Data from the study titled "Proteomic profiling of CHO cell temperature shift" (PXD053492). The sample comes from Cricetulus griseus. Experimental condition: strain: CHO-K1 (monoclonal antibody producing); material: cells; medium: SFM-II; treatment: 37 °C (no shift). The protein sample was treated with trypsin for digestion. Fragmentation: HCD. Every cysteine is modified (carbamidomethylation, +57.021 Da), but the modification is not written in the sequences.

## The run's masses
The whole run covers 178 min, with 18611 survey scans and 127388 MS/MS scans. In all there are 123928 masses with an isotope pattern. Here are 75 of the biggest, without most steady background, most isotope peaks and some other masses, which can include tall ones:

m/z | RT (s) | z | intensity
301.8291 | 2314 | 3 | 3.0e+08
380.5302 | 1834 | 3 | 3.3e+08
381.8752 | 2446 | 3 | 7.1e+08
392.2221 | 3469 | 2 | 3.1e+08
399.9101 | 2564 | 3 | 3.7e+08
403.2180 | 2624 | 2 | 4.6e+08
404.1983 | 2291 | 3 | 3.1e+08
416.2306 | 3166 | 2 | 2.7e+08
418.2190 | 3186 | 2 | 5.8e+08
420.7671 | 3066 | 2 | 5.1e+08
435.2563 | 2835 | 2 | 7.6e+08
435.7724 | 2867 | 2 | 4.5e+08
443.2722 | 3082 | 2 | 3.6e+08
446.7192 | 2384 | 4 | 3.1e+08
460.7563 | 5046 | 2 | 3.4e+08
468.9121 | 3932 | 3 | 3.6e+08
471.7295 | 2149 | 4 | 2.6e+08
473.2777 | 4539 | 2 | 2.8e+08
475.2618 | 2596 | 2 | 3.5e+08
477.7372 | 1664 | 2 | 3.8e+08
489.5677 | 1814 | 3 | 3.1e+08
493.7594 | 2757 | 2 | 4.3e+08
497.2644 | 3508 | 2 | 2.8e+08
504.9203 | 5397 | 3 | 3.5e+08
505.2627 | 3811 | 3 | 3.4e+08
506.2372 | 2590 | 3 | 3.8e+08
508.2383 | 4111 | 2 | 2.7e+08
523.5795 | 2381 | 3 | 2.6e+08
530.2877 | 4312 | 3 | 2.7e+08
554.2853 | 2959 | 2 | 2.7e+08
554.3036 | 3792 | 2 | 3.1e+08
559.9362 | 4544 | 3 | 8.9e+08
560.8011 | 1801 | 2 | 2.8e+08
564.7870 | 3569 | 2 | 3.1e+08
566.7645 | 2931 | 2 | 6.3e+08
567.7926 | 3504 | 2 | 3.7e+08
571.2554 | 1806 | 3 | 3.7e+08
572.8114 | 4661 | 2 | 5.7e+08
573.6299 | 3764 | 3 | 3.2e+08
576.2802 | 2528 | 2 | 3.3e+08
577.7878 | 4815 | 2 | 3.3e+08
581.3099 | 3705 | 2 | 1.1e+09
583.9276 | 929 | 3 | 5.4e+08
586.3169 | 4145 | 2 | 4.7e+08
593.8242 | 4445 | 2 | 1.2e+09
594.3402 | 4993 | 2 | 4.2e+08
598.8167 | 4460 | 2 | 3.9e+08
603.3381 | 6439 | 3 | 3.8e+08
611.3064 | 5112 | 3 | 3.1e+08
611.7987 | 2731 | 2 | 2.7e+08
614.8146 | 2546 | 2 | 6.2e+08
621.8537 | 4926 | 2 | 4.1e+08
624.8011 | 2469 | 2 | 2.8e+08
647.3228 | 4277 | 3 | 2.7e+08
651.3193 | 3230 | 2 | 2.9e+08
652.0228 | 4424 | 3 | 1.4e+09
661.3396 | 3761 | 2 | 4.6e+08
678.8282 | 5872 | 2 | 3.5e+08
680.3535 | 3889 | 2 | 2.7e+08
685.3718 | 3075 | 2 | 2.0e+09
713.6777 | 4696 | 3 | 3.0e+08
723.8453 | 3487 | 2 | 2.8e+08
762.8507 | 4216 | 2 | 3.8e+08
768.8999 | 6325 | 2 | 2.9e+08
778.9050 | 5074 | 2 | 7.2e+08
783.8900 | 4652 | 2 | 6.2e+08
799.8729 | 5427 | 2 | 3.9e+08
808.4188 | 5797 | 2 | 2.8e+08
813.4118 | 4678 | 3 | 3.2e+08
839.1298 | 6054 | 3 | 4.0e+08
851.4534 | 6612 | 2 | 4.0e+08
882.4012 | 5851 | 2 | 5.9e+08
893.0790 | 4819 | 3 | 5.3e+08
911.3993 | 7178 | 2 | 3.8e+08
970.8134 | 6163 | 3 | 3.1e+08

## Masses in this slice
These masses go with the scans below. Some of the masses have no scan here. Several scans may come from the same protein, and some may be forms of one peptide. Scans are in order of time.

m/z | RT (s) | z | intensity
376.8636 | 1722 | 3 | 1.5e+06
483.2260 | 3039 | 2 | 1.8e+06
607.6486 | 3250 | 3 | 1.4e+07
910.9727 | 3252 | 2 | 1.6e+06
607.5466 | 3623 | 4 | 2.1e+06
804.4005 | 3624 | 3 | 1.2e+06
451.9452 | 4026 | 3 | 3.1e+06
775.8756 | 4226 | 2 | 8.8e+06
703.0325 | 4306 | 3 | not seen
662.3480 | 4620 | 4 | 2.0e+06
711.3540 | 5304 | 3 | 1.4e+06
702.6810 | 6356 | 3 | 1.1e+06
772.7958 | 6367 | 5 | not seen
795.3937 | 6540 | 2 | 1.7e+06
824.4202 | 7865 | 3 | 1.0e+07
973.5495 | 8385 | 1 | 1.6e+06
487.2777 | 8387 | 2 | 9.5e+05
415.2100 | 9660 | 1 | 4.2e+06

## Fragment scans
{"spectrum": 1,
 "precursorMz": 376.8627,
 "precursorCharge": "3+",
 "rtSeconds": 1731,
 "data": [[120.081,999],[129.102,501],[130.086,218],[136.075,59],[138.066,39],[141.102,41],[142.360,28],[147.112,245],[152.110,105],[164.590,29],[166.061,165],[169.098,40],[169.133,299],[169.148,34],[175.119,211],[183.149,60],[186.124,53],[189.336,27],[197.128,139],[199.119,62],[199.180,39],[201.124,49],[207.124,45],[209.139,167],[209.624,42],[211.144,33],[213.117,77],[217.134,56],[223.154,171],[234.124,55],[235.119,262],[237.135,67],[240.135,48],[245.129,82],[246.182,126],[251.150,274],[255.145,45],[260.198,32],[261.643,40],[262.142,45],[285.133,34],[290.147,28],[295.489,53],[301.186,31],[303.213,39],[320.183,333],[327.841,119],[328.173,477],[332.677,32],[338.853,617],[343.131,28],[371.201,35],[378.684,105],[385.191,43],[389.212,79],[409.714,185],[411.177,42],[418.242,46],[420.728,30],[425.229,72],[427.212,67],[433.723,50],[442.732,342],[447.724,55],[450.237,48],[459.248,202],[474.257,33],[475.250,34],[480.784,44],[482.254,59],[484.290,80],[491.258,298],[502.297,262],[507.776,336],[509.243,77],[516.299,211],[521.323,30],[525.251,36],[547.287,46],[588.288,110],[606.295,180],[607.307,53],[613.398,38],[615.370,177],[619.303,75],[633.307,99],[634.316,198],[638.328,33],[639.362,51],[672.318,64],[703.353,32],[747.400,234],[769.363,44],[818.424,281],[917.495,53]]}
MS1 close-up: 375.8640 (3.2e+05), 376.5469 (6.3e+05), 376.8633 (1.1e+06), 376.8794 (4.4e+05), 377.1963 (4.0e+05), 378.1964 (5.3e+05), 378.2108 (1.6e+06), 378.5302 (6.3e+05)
Identified fragments: [(147.11, "y1"), (303.21, "y2"), (152.11, "y2^2"), (418.24, "y3"), (209.62, "y3^2"), (547.29, "y4"), (634.32, "y5"), (747.40, "y6"), (442.73, "y7^2"), (295.49, "y7^3"), (491.26, "y8^2"), (327.84, "y8^3"), (245.13, "b2"), (129.10, "y1-18"), (130.09, "y1-17"), (433.72, "y7-18^2"), (482.25, "y8-18^2"), (217.13, "a2"), (120.08, "F immonium")]
Best hit: FPHLSEDRK (0.99)

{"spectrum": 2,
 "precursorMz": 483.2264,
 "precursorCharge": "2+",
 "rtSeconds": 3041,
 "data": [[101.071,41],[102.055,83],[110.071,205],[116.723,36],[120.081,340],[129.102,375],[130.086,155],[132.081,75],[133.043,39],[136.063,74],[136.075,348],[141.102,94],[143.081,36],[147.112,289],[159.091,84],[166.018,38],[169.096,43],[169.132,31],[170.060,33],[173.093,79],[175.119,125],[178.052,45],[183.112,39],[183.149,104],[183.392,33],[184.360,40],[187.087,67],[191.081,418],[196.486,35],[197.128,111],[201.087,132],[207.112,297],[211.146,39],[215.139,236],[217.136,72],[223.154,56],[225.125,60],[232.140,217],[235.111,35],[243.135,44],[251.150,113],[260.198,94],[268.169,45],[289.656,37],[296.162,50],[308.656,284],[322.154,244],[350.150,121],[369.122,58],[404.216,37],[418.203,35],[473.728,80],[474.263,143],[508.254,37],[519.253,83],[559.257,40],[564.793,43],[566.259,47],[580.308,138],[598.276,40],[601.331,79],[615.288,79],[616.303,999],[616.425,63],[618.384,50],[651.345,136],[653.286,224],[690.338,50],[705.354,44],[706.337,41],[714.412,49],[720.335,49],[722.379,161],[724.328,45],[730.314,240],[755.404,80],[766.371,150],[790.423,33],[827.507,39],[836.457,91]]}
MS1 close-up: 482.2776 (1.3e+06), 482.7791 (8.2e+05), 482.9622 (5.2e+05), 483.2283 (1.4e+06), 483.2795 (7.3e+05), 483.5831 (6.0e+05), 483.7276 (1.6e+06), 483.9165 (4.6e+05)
Identified fragments: [(175.12, "y1"), (232.14, "y2"), (418.20, "y4"), (519.25, "y5"), (616.30, "y6"), (308.66, "y6^2"), (350.15, "b2"), (322.15, "a2"), (136.08, "Y immonium"), (159.09, "W immonium")]
Best hit: YWPTADGR (0.98)

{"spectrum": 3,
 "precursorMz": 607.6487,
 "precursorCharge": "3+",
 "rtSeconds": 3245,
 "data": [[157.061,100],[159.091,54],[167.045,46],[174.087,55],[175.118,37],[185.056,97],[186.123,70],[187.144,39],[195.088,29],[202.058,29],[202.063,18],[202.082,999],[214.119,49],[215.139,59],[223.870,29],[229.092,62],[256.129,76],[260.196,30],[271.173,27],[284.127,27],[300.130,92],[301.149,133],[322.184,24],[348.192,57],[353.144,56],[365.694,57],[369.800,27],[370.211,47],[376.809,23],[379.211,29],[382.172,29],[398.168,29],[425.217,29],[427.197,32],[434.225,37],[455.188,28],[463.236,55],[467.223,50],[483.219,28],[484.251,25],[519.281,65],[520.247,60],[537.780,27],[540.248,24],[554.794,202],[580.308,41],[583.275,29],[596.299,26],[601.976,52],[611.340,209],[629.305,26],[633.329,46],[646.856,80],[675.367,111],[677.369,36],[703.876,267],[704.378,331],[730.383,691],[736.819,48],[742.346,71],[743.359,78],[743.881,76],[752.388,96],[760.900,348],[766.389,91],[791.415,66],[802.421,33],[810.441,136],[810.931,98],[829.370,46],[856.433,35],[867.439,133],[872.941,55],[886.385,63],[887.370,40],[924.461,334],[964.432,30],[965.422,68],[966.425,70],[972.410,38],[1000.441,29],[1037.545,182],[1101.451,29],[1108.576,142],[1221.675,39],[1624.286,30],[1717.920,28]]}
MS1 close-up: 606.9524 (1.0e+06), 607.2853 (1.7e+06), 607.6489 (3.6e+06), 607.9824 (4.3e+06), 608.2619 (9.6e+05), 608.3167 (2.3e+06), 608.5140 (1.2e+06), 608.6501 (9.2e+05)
Identified fragments: [(175.12, "y1"), (520.25, "y6"), (633.33, "y7"), (730.38, "y8"), (365.69, "y8^2"), (867.44, "y9"), (434.23, "y9^2"), (924.46, "y10"), (1037.55, "y11"), (519.28, "y11^2"), (1108.58, "y12"), (554.79, "y12^2"), (1221.68, "y13"), (611.34, "y13^2"), (646.86, "y14^2"), (675.37, "y15^2"), (703.88, "y16^2"), (760.90, "y17^2"), (810.44, "y18^2"), (202.08, "b2"), (301.15, "b3"), (425.22, "y9-18^2"), (752.39, "y17-17^2"), (185.06, "b2-17"), (284.13, "b3-17"), (398.17, "b4-17"), (455.19, "b5-17"), (766.39, "b9-18"), (174.09, "a2"), (601.98, "prec-17^3"), (186.12, "internal NV-28"), (195.09, "internal GH"), (214.12, "internal NV"), (229.09, "internal NGG"), (300.13, "internal NGGA"), (379.21, "internal ALGH"), (704.38, "y16^2 M+1")]
Best hit: SNVNGGAIALGHPLGGSGSR (0.99)

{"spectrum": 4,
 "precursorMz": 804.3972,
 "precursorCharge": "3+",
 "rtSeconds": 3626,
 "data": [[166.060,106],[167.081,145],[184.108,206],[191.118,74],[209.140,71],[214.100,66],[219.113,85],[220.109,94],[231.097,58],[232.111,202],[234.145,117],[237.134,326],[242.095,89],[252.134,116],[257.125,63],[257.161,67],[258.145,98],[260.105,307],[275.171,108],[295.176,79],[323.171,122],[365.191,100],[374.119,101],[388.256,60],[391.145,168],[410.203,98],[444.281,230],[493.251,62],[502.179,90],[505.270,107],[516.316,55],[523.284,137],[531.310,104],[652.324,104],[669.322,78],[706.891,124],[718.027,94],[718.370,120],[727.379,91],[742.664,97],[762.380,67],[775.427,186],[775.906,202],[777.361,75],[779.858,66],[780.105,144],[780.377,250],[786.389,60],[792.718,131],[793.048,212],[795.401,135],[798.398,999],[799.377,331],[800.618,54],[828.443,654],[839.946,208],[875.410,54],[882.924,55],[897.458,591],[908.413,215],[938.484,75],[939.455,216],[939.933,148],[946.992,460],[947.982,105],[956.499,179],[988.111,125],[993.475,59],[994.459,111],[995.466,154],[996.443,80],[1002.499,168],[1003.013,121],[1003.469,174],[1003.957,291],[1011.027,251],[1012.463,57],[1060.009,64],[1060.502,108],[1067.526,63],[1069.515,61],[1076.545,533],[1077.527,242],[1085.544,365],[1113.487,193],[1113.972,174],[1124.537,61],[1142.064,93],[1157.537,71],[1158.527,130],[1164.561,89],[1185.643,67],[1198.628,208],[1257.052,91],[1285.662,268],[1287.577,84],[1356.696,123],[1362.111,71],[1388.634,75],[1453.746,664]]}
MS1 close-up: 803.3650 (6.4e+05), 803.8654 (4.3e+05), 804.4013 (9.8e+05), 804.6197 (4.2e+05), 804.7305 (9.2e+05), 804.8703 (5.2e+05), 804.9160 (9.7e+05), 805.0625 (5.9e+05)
Identified fragments: [(275.17, "y2"), (388.26, "y3"), (516.32, "y4"), (1185.64, "y10"), (706.89, "y12^2"), (775.43, "y13^2"), (839.95, "y14^2"), (897.46, "y15^2"), (946.99, "y16^2"), (1011.03, "y17^2"), (1076.55, "y18^2"), (718.03, "y18^3"), (1142.06, "y19^2"), (260.11, "b2"), (391.15, "b3"), (1012.46, "b17^2"), (257.16, "y2-18"), (258.15, "y2-17"), (938.48, "y16-17^2"), (1002.50, "y17-17^2"), (1067.53, "y18-18^2"), (242.10, "b2-18"), (374.12, "b3-17"), (502.18, "b4-17"), (875.41, "b15-17^2"), (939.93, "b16-17^2"), (1003.47, "b17-18^2"), (1003.96, "b17-17^2"), (1060.01, "b18-18^2"), (1060.50, "b18-17^2"), (1124.54, "b19-17^2"), (232.11, "a2"), (798.40, "prec-18^3")]
Best hit: QMMQVDEHARPQTTLEQLQK (0.99)
Another precursor seems to contribute: GPPASLEQPEASPISK (2+), giving y2 234.15, b3 252.13, b4 323.17, b5 410.20, y4 444.28, b6 523.28, y5 531.31, b7 652.32, y8 828.44, y9 956.50, y10 1085.54, y11 1198.63, y12 1285.66, y13 1356.70, y14 1453.75

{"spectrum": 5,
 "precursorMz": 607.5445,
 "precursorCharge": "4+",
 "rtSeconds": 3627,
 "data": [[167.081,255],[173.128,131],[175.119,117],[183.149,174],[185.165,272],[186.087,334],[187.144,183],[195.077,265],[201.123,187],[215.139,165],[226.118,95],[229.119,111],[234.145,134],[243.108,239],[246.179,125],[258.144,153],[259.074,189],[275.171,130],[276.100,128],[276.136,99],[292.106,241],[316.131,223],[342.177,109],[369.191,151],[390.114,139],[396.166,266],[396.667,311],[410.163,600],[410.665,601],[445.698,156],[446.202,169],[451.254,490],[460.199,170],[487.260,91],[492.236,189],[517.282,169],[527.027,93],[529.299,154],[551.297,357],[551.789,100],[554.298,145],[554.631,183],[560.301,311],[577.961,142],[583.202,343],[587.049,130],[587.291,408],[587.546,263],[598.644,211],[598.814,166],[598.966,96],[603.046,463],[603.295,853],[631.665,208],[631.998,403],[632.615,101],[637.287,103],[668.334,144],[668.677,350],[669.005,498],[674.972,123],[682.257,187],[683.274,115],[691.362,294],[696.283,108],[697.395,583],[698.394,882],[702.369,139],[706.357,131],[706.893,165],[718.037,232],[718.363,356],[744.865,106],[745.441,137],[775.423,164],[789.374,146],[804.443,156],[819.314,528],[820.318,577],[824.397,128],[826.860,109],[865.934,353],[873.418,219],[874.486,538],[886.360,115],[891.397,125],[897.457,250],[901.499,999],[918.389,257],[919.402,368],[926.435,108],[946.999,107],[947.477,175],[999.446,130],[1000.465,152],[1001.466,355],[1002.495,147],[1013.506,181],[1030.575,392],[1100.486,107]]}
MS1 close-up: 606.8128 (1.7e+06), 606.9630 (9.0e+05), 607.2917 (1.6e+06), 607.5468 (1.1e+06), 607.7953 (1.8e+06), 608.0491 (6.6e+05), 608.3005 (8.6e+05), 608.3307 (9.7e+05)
Against scan 4, the neutral mass is about 15.98 Da heavier. Recurring here: that scan's y2, y12^2, y13^2, y15^2, y16^2 and y18^3.
Identified fragments: [(275.17, "y2"), (706.89, "y12^2"), (775.42, "y13^2"), (517.28, "y13^3"), (560.30, "y14^3"), (897.46, "y15^2"), (598.64, "y15^3"), (947.00, "y16^2"), (631.67, "y16^3"), (718.04, "y18^3"), (276.10, "b2"), (258.14, "y2-17"), (698.39, "y12-17^2"), (1002.50, "y17-17^2"), (259.07, "b2-17"), (390.11, "b3-17"), (826.86, "b14-17^2"), (603.05, "prec-18^4"), (603.30, "prec-17^4"), (632.00, "y16^3 M+1")]
Best hit: QM[Oxidation]MQVDEHARPQTTLEQLQK (0.85)

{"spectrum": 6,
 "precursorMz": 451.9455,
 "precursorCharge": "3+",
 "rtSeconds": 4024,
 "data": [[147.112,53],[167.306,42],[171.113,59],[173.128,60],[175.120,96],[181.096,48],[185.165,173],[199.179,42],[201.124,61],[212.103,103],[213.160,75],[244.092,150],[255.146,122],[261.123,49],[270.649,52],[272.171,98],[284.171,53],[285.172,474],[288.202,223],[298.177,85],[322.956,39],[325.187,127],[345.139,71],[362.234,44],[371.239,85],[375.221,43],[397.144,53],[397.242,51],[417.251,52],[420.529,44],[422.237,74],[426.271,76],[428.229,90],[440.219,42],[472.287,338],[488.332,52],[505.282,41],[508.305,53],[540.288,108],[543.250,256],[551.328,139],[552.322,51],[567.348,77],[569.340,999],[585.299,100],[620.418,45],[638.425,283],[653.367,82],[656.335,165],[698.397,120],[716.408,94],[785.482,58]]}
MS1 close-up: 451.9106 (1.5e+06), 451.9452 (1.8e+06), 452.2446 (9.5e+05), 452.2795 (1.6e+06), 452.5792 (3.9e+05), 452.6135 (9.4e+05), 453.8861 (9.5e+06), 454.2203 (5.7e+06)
Identified fragments: [(175.12, "y1"), (272.17, "y2"), (371.24, "y3"), (472.29, "y4"), (569.34, "y5"), (285.17, "y5^2"), (716.41, "y6"), (213.16, "b2"), (638.43, "b6"), (785.48, "b7"), (255.15, "y2-17"), (551.33, "y5-18"), (698.40, "y6-18"), (620.42, "b6-18"), (185.17, "a2"), (173.13, "internal TV-28"), (201.12, "internal TV"), (298.18, "internal PTV"), (426.27, "internal KPTV")]
Best hit: VLKPTVFPTVPR (0.99)

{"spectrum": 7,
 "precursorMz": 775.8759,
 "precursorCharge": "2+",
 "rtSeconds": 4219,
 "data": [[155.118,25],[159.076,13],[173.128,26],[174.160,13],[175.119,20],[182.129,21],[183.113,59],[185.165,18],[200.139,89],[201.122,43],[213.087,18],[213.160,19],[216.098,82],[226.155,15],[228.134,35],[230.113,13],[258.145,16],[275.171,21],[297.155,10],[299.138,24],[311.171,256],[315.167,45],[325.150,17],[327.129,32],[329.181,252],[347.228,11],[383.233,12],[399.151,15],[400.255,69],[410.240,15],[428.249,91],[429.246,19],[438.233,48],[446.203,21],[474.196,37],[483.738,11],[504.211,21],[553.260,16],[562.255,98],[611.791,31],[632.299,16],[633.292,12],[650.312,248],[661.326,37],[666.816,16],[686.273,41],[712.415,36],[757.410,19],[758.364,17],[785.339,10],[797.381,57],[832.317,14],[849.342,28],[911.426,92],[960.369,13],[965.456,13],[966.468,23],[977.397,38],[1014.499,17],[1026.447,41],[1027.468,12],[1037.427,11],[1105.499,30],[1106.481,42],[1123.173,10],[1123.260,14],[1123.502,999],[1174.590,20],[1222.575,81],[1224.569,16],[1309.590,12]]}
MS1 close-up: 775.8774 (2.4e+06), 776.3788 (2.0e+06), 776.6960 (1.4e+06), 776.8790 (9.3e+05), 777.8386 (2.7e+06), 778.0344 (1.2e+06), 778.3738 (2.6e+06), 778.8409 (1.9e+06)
Identified fragments: [(275.17, "y2"), (438.23, "y3"), (553.26, "y4"), (650.31, "y5"), (797.38, "y6"), (911.43, "y7"), (1026.45, "y8"), (1123.50, "y9"), (562.26, "y9^2"), (1222.58, "y10"), (611.79, "y10^2"), (201.12, "b2"), (329.18, "b3"), (428.25, "b4"), (258.15, "y2-17"), (632.30, "y5-18"), (633.29, "y5-17"), (1105.50, "y9-18"), (1106.48, "y9-17"), (666.82, "y11-18^2"), (183.11, "b2-18"), (311.17, "b3-18"), (410.24, "b4-18"), (173.13, "a2"), (400.26, "a4"), (200.14, "internal QV-28"), (213.09, "internal PD"), (216.10, "internal SQ"), (228.13, "internal QV"), (297.16, "internal SQV-18"), (315.17, "internal SQV"), (327.13, "internal PDN"), (474.20, "internal PDNF"), (504.21, "internal PDYQ"), (686.27, "internal PDNFPD")]
Best hit: LSQVPDNFPDYQK (0.99)

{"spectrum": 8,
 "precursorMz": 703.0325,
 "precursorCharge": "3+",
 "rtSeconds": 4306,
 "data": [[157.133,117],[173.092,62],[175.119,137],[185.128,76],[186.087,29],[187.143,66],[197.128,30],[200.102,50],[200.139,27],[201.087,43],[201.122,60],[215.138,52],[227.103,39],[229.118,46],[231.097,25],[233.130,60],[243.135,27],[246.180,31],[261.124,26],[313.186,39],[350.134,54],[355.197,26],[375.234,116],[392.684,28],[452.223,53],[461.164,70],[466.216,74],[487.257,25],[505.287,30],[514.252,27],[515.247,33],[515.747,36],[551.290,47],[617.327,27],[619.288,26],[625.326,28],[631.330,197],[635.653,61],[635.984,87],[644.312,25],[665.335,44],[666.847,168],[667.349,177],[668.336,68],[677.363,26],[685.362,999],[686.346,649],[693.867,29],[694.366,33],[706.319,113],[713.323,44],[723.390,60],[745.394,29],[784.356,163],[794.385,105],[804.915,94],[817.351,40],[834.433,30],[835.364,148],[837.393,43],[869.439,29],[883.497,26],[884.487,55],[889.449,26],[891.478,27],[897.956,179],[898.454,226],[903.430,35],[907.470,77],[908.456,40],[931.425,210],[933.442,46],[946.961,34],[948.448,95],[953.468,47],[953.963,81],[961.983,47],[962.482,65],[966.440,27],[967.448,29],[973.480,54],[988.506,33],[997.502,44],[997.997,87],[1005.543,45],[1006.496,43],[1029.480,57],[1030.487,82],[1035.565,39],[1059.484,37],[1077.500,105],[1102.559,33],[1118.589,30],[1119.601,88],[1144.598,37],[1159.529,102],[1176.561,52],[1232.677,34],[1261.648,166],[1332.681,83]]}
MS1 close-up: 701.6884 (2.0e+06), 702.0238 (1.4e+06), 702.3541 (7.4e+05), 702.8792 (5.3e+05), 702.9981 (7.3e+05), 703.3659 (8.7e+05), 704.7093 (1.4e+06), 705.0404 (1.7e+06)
Identified fragments: [(175.12, "y1"), (452.22, "y3"), (551.29, "y4"), (665.34, "y5"), (794.39, "y6"), (907.47, "y7"), (1035.57, "y8"), (1261.65, "y10"), (631.33, "y10^2"), (1332.68, "y11"), (666.85, "y11^2"), (723.39, "y12^2"), (804.92, "y13^2"), (869.44, "y14^2"), (897.96, "y15^2"), (961.98, "y16^2"), (997.50, "y17^2"), (185.13, "b2"), (313.19, "b3"), (889.45, "y7-18"), (953.47, "y16-17^2"), (988.51, "y17-18^2"), (157.13, "a2"), (350.13, "internal GEY"), (355.20, "internal PEK"), (667.35, "y11^2 M+1"), (898.45, "y15^2 M+1"), (953.96, "y16-17^2 M+1"), (962.48, "y16^2 M+1"), (998.00, "y17^2 M+1")]
Best hit: LAQGEYIAPEKIENVYNR (0.99)

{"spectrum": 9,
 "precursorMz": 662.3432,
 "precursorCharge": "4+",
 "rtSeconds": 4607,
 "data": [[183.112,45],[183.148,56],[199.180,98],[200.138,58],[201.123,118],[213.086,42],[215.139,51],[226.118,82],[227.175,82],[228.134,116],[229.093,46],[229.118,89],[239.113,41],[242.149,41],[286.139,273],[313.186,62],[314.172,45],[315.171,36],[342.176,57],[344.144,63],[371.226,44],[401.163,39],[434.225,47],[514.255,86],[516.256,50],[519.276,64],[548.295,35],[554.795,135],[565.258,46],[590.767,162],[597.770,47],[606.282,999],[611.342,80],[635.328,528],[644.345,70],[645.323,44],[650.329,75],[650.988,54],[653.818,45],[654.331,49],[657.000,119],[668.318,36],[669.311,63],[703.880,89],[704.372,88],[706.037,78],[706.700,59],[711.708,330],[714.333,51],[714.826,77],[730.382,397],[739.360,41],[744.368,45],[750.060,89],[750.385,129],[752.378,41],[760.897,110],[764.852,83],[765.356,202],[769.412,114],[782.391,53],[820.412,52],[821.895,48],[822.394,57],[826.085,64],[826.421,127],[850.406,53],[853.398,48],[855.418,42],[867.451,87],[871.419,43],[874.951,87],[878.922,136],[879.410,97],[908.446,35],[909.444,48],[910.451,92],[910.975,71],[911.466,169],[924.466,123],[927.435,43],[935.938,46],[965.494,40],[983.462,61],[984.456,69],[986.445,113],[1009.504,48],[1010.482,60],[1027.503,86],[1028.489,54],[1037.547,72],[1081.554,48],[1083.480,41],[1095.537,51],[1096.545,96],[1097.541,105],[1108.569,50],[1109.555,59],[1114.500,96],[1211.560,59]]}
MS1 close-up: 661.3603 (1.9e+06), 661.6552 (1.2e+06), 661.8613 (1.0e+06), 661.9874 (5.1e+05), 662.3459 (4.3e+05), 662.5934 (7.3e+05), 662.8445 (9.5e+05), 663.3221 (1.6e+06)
Relative to scan 3, this peptide measures about 825.42 Da heavier. Shared peaks include that scan's y10, y11, y11^2, y12, y12^2, y13^2, y16^2 and y17^2. Moved by the same mass: scan 3's b2 to 1027.50 (b10 here).
Identified fragments: [(730.38, "y8"), (867.45, "y9"), (434.23, "y9^2"), (924.47, "y10"), (1037.55, "y11"), (519.28, "y11^2"), (1108.57, "y12"), (554.80, "y12^2"), (611.34, "y13^2"), (703.88, "y16^2"), (760.90, "y17^2"), (910.98, "y20^2"), (711.71, "y23^3"), (750.06, "y24^3"), (826.09, "y26^3"), (286.14, "b3"), (514.26, "b5"), (826.42, "b8"), (1027.50, "b10"), (850.41, "y9-17"), (752.38, "y17-17^2"), (1009.50, "b10-18"), (1010.48, "b10-17"), (1109.56, "b11-17"), (669.31, "b14-17^2"), (228.13, "internal LGG"), (229.09, "internal NGG"), (242.15, "internal GAI"), (313.19, "internal PSK"), (344.14, "internal DLD")]
Best hit: GLDLDPSKSNVNGGAIALGHPLGGSGSR (0.99)
Another precursor seems to contribute: IPQDGDYEFLK (2+), giving y7 871.42, y8 986.45, y9 1114.50, y10 1211.56

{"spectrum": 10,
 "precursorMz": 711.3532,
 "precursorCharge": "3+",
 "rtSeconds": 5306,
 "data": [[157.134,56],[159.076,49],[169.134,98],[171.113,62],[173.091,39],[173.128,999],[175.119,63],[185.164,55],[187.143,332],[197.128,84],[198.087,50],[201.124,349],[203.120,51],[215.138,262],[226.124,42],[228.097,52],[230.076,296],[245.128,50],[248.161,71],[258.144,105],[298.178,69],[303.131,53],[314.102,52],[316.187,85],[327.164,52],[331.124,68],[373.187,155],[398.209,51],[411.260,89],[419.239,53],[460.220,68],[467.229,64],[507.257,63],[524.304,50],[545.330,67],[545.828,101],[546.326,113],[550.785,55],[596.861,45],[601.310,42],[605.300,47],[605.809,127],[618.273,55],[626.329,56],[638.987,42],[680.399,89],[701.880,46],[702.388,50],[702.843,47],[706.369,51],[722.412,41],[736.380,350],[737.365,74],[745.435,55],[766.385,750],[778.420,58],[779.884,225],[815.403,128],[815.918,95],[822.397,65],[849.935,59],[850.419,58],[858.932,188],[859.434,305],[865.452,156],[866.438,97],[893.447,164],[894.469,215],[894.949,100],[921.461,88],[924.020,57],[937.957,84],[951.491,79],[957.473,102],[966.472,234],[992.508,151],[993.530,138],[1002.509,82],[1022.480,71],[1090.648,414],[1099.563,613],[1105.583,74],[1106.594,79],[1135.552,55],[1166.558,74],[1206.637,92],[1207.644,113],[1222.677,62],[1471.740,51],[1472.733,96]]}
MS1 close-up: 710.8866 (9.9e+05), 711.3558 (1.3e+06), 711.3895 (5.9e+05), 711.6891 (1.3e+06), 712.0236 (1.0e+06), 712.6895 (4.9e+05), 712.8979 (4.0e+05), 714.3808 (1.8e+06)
Identified fragments: [(175.12, "y1"), (419.24, "y3"), (766.39, "y6"), (865.45, "y7"), (1002.51, "y8"), (1099.56, "y9"), (1471.74, "y12"), (736.38, "y12^2"), (779.88, "y13^2"), (815.40, "y14^2"), (858.93, "y15^2"), (937.96, "y17^2"), (966.47, "y18^2"), (201.12, "b2"), (258.14, "b3"), (245.13, "y4-17^2"), (605.30, "y10-18^2"), (605.81, "y10-17^2"), (850.42, "y15-17^2"), (957.47, "y18-18^2"), (327.16, "b4-18"), (398.21, "b5-18"), (173.13, "a2"), (159.08, "internal SA"), (169.13, "internal VP-28"), (171.11, "internal LG"), (197.13, "internal VP"), (303.13, "internal GSAS"), (373.19, "internal PFQ"), (460.22, "internal SPFQ"), (706.37, "internal PFQPHV"), (859.43, "y15^2 M+1")]
Best hit: SLGSASASPFQPHVPYSPFR (0.99)

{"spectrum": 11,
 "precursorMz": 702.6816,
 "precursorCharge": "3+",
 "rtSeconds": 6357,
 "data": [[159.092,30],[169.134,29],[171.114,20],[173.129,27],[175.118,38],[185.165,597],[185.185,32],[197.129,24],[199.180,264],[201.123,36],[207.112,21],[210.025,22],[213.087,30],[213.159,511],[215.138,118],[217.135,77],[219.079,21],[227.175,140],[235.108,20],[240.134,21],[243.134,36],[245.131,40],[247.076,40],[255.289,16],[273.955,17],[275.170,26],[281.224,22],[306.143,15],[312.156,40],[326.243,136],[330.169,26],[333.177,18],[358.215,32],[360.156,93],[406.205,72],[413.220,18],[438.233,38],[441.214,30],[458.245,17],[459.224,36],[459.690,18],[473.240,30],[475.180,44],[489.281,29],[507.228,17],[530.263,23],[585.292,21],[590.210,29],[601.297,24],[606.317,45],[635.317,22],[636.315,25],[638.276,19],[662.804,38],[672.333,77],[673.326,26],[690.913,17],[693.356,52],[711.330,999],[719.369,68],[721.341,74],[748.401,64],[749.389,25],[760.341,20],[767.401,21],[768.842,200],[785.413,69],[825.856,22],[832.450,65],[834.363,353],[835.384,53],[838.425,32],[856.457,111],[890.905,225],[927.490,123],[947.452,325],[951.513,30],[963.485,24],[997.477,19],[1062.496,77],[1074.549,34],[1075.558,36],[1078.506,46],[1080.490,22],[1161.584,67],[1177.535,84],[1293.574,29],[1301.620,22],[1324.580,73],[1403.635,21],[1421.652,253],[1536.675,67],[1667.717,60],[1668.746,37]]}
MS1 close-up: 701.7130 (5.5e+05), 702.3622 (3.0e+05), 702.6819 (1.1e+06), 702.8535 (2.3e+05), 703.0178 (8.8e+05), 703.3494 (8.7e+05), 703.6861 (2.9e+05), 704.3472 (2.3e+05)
Identified fragments: [(333.18, "y3"), (489.28, "y4"), (719.37, "y6"), (832.45, "y7"), (1062.50, "y9"), (1177.54, "y10"), (662.80, "y11^2"), (1421.65, "y12"), (711.33, "y12^2"), (1536.68, "y13"), (768.84, "y13^2"), (1667.72, "y14"), (834.36, "y14^2"), (890.91, "y15^2"), (947.45, "y16^2"), (213.16, "b2"), (326.24, "b3"), (601.30, "y5-17"), (1403.64, "y12-18"), (825.86, "y14-17^2"), (185.17, "a2"), (197.13, "internal LT-18"), (199.18, "internal II-28"), (213.09, "internal DP"), (215.14, "internal LT"), (217.14, "internal IM-28"), (219.08, "internal MD-28"), (227.18, "internal II"), (245.13, "internal IM"), (247.08, "internal MD"), (358.22, "internal IIM"), (360.16, "internal IMD"), (473.24, "internal IIMD"), (475.18, "internal DPFD"), (590.21, "internal PFDDD")]
Best hit: IVIIMDPFDDDLTERGEK (0.99)
Another precursor seems to contribute: ELSFAALSFYQK (2+), giving b2 243.13, y2 275.17, y3 438.23, y5 672.33, y6 785.41, y7 856.46, y8 927.49, y10 1161.58

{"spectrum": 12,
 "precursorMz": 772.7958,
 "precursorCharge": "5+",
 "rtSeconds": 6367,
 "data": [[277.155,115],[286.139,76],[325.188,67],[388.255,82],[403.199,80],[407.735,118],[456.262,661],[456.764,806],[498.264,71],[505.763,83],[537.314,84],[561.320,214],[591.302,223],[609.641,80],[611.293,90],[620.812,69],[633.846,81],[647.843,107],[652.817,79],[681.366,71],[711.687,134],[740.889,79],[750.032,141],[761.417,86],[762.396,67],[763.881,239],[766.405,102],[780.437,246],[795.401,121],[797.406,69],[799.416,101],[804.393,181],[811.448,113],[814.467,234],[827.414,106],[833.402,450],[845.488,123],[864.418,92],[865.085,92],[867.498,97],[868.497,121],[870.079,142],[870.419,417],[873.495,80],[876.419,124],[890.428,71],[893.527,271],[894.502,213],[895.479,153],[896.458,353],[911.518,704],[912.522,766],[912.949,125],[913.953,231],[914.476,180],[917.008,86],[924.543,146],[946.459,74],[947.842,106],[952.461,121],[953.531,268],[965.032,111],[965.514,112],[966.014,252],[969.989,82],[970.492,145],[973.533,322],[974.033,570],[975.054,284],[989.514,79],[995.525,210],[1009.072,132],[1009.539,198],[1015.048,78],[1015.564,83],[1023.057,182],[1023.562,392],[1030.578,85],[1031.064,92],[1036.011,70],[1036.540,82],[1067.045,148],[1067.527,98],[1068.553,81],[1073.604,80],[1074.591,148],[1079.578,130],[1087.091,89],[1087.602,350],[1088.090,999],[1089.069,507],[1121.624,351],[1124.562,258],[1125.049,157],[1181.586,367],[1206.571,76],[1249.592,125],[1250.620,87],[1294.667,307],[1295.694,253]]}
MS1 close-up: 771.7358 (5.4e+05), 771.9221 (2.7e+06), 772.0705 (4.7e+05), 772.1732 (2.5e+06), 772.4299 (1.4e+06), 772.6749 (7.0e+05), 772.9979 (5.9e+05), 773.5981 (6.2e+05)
Identified fragments: [(873.50, "y7"), (1073.60, "y9"), (537.31, "y9^2"), (966.01, "y17^2"), (1067.05, "y19^2"), (711.69, "y19^3"), (1124.56, "y20^2"), (750.03, "y20^3"), (804.39, "y21^3"), (1249.59, "y22^2"), (833.40, "y22^3"), (277.16, "b2"), (681.37, "b6"), (780.44, "b7"), (893.53, "b8"), (1121.62, "b10"), (561.32, "b10^2")]
Best hit: IYPHGLVLLDLQSYDSDAQGKQETDSLLNKIEEK (0.90)

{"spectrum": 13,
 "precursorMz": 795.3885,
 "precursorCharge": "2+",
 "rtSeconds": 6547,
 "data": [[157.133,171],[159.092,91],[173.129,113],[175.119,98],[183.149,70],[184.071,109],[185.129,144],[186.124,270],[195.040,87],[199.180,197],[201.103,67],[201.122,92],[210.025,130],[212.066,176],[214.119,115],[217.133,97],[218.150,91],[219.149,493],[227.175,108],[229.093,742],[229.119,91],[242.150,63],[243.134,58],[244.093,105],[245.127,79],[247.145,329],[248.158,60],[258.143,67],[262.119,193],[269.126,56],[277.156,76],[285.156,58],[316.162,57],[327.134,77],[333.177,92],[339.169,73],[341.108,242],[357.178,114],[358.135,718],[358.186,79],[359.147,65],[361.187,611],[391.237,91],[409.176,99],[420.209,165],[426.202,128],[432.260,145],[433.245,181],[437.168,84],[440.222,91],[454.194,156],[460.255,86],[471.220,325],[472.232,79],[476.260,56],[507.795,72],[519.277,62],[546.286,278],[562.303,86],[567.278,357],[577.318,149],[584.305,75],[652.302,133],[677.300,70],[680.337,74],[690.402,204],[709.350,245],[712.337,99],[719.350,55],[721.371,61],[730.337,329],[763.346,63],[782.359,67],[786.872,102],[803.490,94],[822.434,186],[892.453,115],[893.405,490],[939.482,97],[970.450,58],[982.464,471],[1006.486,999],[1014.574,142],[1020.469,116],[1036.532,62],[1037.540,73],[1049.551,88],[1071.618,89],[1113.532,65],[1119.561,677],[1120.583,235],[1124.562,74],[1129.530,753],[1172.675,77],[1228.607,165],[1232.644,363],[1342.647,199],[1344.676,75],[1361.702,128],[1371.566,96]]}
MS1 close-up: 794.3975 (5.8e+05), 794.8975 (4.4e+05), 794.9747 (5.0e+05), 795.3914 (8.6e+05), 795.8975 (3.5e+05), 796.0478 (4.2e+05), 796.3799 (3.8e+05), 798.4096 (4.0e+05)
Identified fragments: [(218.15, "y2"), (333.18, "y3"), (420.21, "y4"), (567.28, "y5"), (730.34, "y6"), (893.41, "y7"), (1006.49, "y8"), (1119.56, "y9"), (1232.64, "y10"), (1361.70, "y11"), (229.09, "b2"), (358.14, "b3"), (471.22, "b4"), (584.31, "b5"), (201.12, "y2-17"), (712.34, "y6-18"), (1344.68, "y11-17"), (212.07, "b2-17"), (341.11, "b3-17"), (454.19, "b4-17"), (357.18, "internal NEL")]
Best hit: NNELILYYFSDAK (0.90)
Another precursor seems to contribute: VFNVFCLYGNVEK (2+), giving b2 247.15, b3 361.19, b4 460.26, y5 546.29, y6 709.35, y7 822.43, y8 982.46, y9 1129.53, y10 1228.61, y11 1342.65

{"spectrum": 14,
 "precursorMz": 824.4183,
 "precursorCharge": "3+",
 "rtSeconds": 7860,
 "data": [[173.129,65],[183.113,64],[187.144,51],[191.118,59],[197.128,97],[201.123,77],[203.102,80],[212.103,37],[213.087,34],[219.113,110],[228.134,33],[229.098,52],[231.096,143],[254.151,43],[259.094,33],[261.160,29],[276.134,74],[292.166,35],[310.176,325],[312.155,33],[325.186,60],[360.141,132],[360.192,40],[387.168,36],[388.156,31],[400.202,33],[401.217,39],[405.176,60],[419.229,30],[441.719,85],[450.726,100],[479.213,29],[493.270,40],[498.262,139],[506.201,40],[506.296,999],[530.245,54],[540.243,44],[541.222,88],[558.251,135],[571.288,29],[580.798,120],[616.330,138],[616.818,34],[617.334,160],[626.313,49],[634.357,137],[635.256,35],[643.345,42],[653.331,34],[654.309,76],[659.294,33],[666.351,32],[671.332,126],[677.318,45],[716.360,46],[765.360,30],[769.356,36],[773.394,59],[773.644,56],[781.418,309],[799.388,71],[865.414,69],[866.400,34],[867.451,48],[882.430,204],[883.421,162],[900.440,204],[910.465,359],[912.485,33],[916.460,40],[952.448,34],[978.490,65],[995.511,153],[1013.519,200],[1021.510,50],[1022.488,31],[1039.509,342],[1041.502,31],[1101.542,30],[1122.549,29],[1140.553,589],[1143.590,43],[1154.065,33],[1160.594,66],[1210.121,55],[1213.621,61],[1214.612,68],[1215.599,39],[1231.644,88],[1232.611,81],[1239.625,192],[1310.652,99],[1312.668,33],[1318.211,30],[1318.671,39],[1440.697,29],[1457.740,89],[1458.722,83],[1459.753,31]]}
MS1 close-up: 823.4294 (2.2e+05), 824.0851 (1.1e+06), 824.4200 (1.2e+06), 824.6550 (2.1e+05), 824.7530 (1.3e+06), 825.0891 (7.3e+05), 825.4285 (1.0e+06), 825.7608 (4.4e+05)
Identified fragments: no assignments
Best hit: no peptide assigned

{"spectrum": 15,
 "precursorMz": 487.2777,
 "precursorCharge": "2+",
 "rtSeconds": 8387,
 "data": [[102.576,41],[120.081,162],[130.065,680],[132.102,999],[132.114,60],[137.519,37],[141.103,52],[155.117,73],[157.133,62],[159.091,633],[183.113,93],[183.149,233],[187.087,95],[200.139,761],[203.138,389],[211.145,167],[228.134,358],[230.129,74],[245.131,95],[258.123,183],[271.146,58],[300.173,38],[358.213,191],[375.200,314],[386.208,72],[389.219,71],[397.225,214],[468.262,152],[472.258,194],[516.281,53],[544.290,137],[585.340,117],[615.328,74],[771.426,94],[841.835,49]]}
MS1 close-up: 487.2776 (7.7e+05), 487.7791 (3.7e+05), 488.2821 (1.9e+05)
Identified fragments: [(132.10, "y1"), (203.14, "y2"), (389.22, "y3"), (228.13, "b2"), (375.20, "b3"), (472.26, "b4"), (585.34, "b5"), (771.43, "b6"), (200.14, "a2"), (183.15, "internal PI-28"), (211.15, "internal PI"), (230.13, "internal WA-28"), (245.13, "internal FP"), (258.12, "internal WA"), (358.21, "internal IFP"), (397.23, "internal PIW"), (468.26, "internal PIWA"), (544.29, "internal FPIW"), (120.08, "F immonium"), (159.09, "W immonium")]
Best hit: NIFPIWAL (0.99)

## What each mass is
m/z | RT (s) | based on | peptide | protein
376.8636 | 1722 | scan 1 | FPHLSEDRK | Mrpl47
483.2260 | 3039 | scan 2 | YWPTADGR | Sms
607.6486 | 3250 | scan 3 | SNVNGGAIALGHPLGGSGSR | Acaa2
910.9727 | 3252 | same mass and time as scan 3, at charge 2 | SNVNGGAIALGHPLGGSGSR | Acaa2
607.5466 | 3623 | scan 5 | QM[Oxidation]MQVDEHARPQTTLEQLQK | Acaa2
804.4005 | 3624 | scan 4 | QMMQVDEHARPQTTLEQLQK | Acaa2
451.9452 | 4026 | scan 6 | VLKPTVFPTVPR | Acsl5
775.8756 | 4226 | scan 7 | LSQVPDNFPDYQK | Lss
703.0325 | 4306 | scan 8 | LAQGEYIAPEKIENVYNR | Acsl5
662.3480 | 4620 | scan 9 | GLDLDPSKSNVNGGAIALGHPLGGSGSR | Acaa2
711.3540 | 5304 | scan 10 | SLGSASASPFQPHVPYSPFR | Lsm14b
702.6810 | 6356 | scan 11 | IVIIMDPFDDDLTERGEK | Acsl5
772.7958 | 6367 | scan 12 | IYPHGLVLLDLQSYDSDAQGKQETDSLLNKIEEK | Sms
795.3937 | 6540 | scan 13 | NNELILYYFSDAK | Acsl5
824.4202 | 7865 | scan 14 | unlabelled | -
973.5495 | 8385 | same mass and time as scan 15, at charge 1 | NIFPIWAL | Lss
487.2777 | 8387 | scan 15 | NIFPIWAL | Lss
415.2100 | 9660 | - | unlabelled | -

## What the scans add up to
- Scans 2 and 12: 2 peptides of Spermine synthase (Sms, A0A8C2LC58). These scans cover residues 63-96 and 123-130 of its 366 residues.
- Scans 3, 4, 5 and 9: 3 peptides of 3-ketoacyl-CoA thiolase, mitochondrial isoform X2 (Acaa2, A0A8C2LGY3). These scans cover residues 215-234 and 333-360 of its 397 residues.
- Scans 6, 8, 11 and 13: 4 peptides of Long-chain-fatty-acid--CoA ligase (Acsl5, A0A8C2MK35). These scans cover residues 63-75, 208-225, 342-353 and 547-564 of its 683 residues.
- Scans 7 and 15: 2 peptides of Terpene cyclase/mutase family member (Lss, G3H8Y0). These scans cover residues 422-434 and 711-718 of its 734 residues.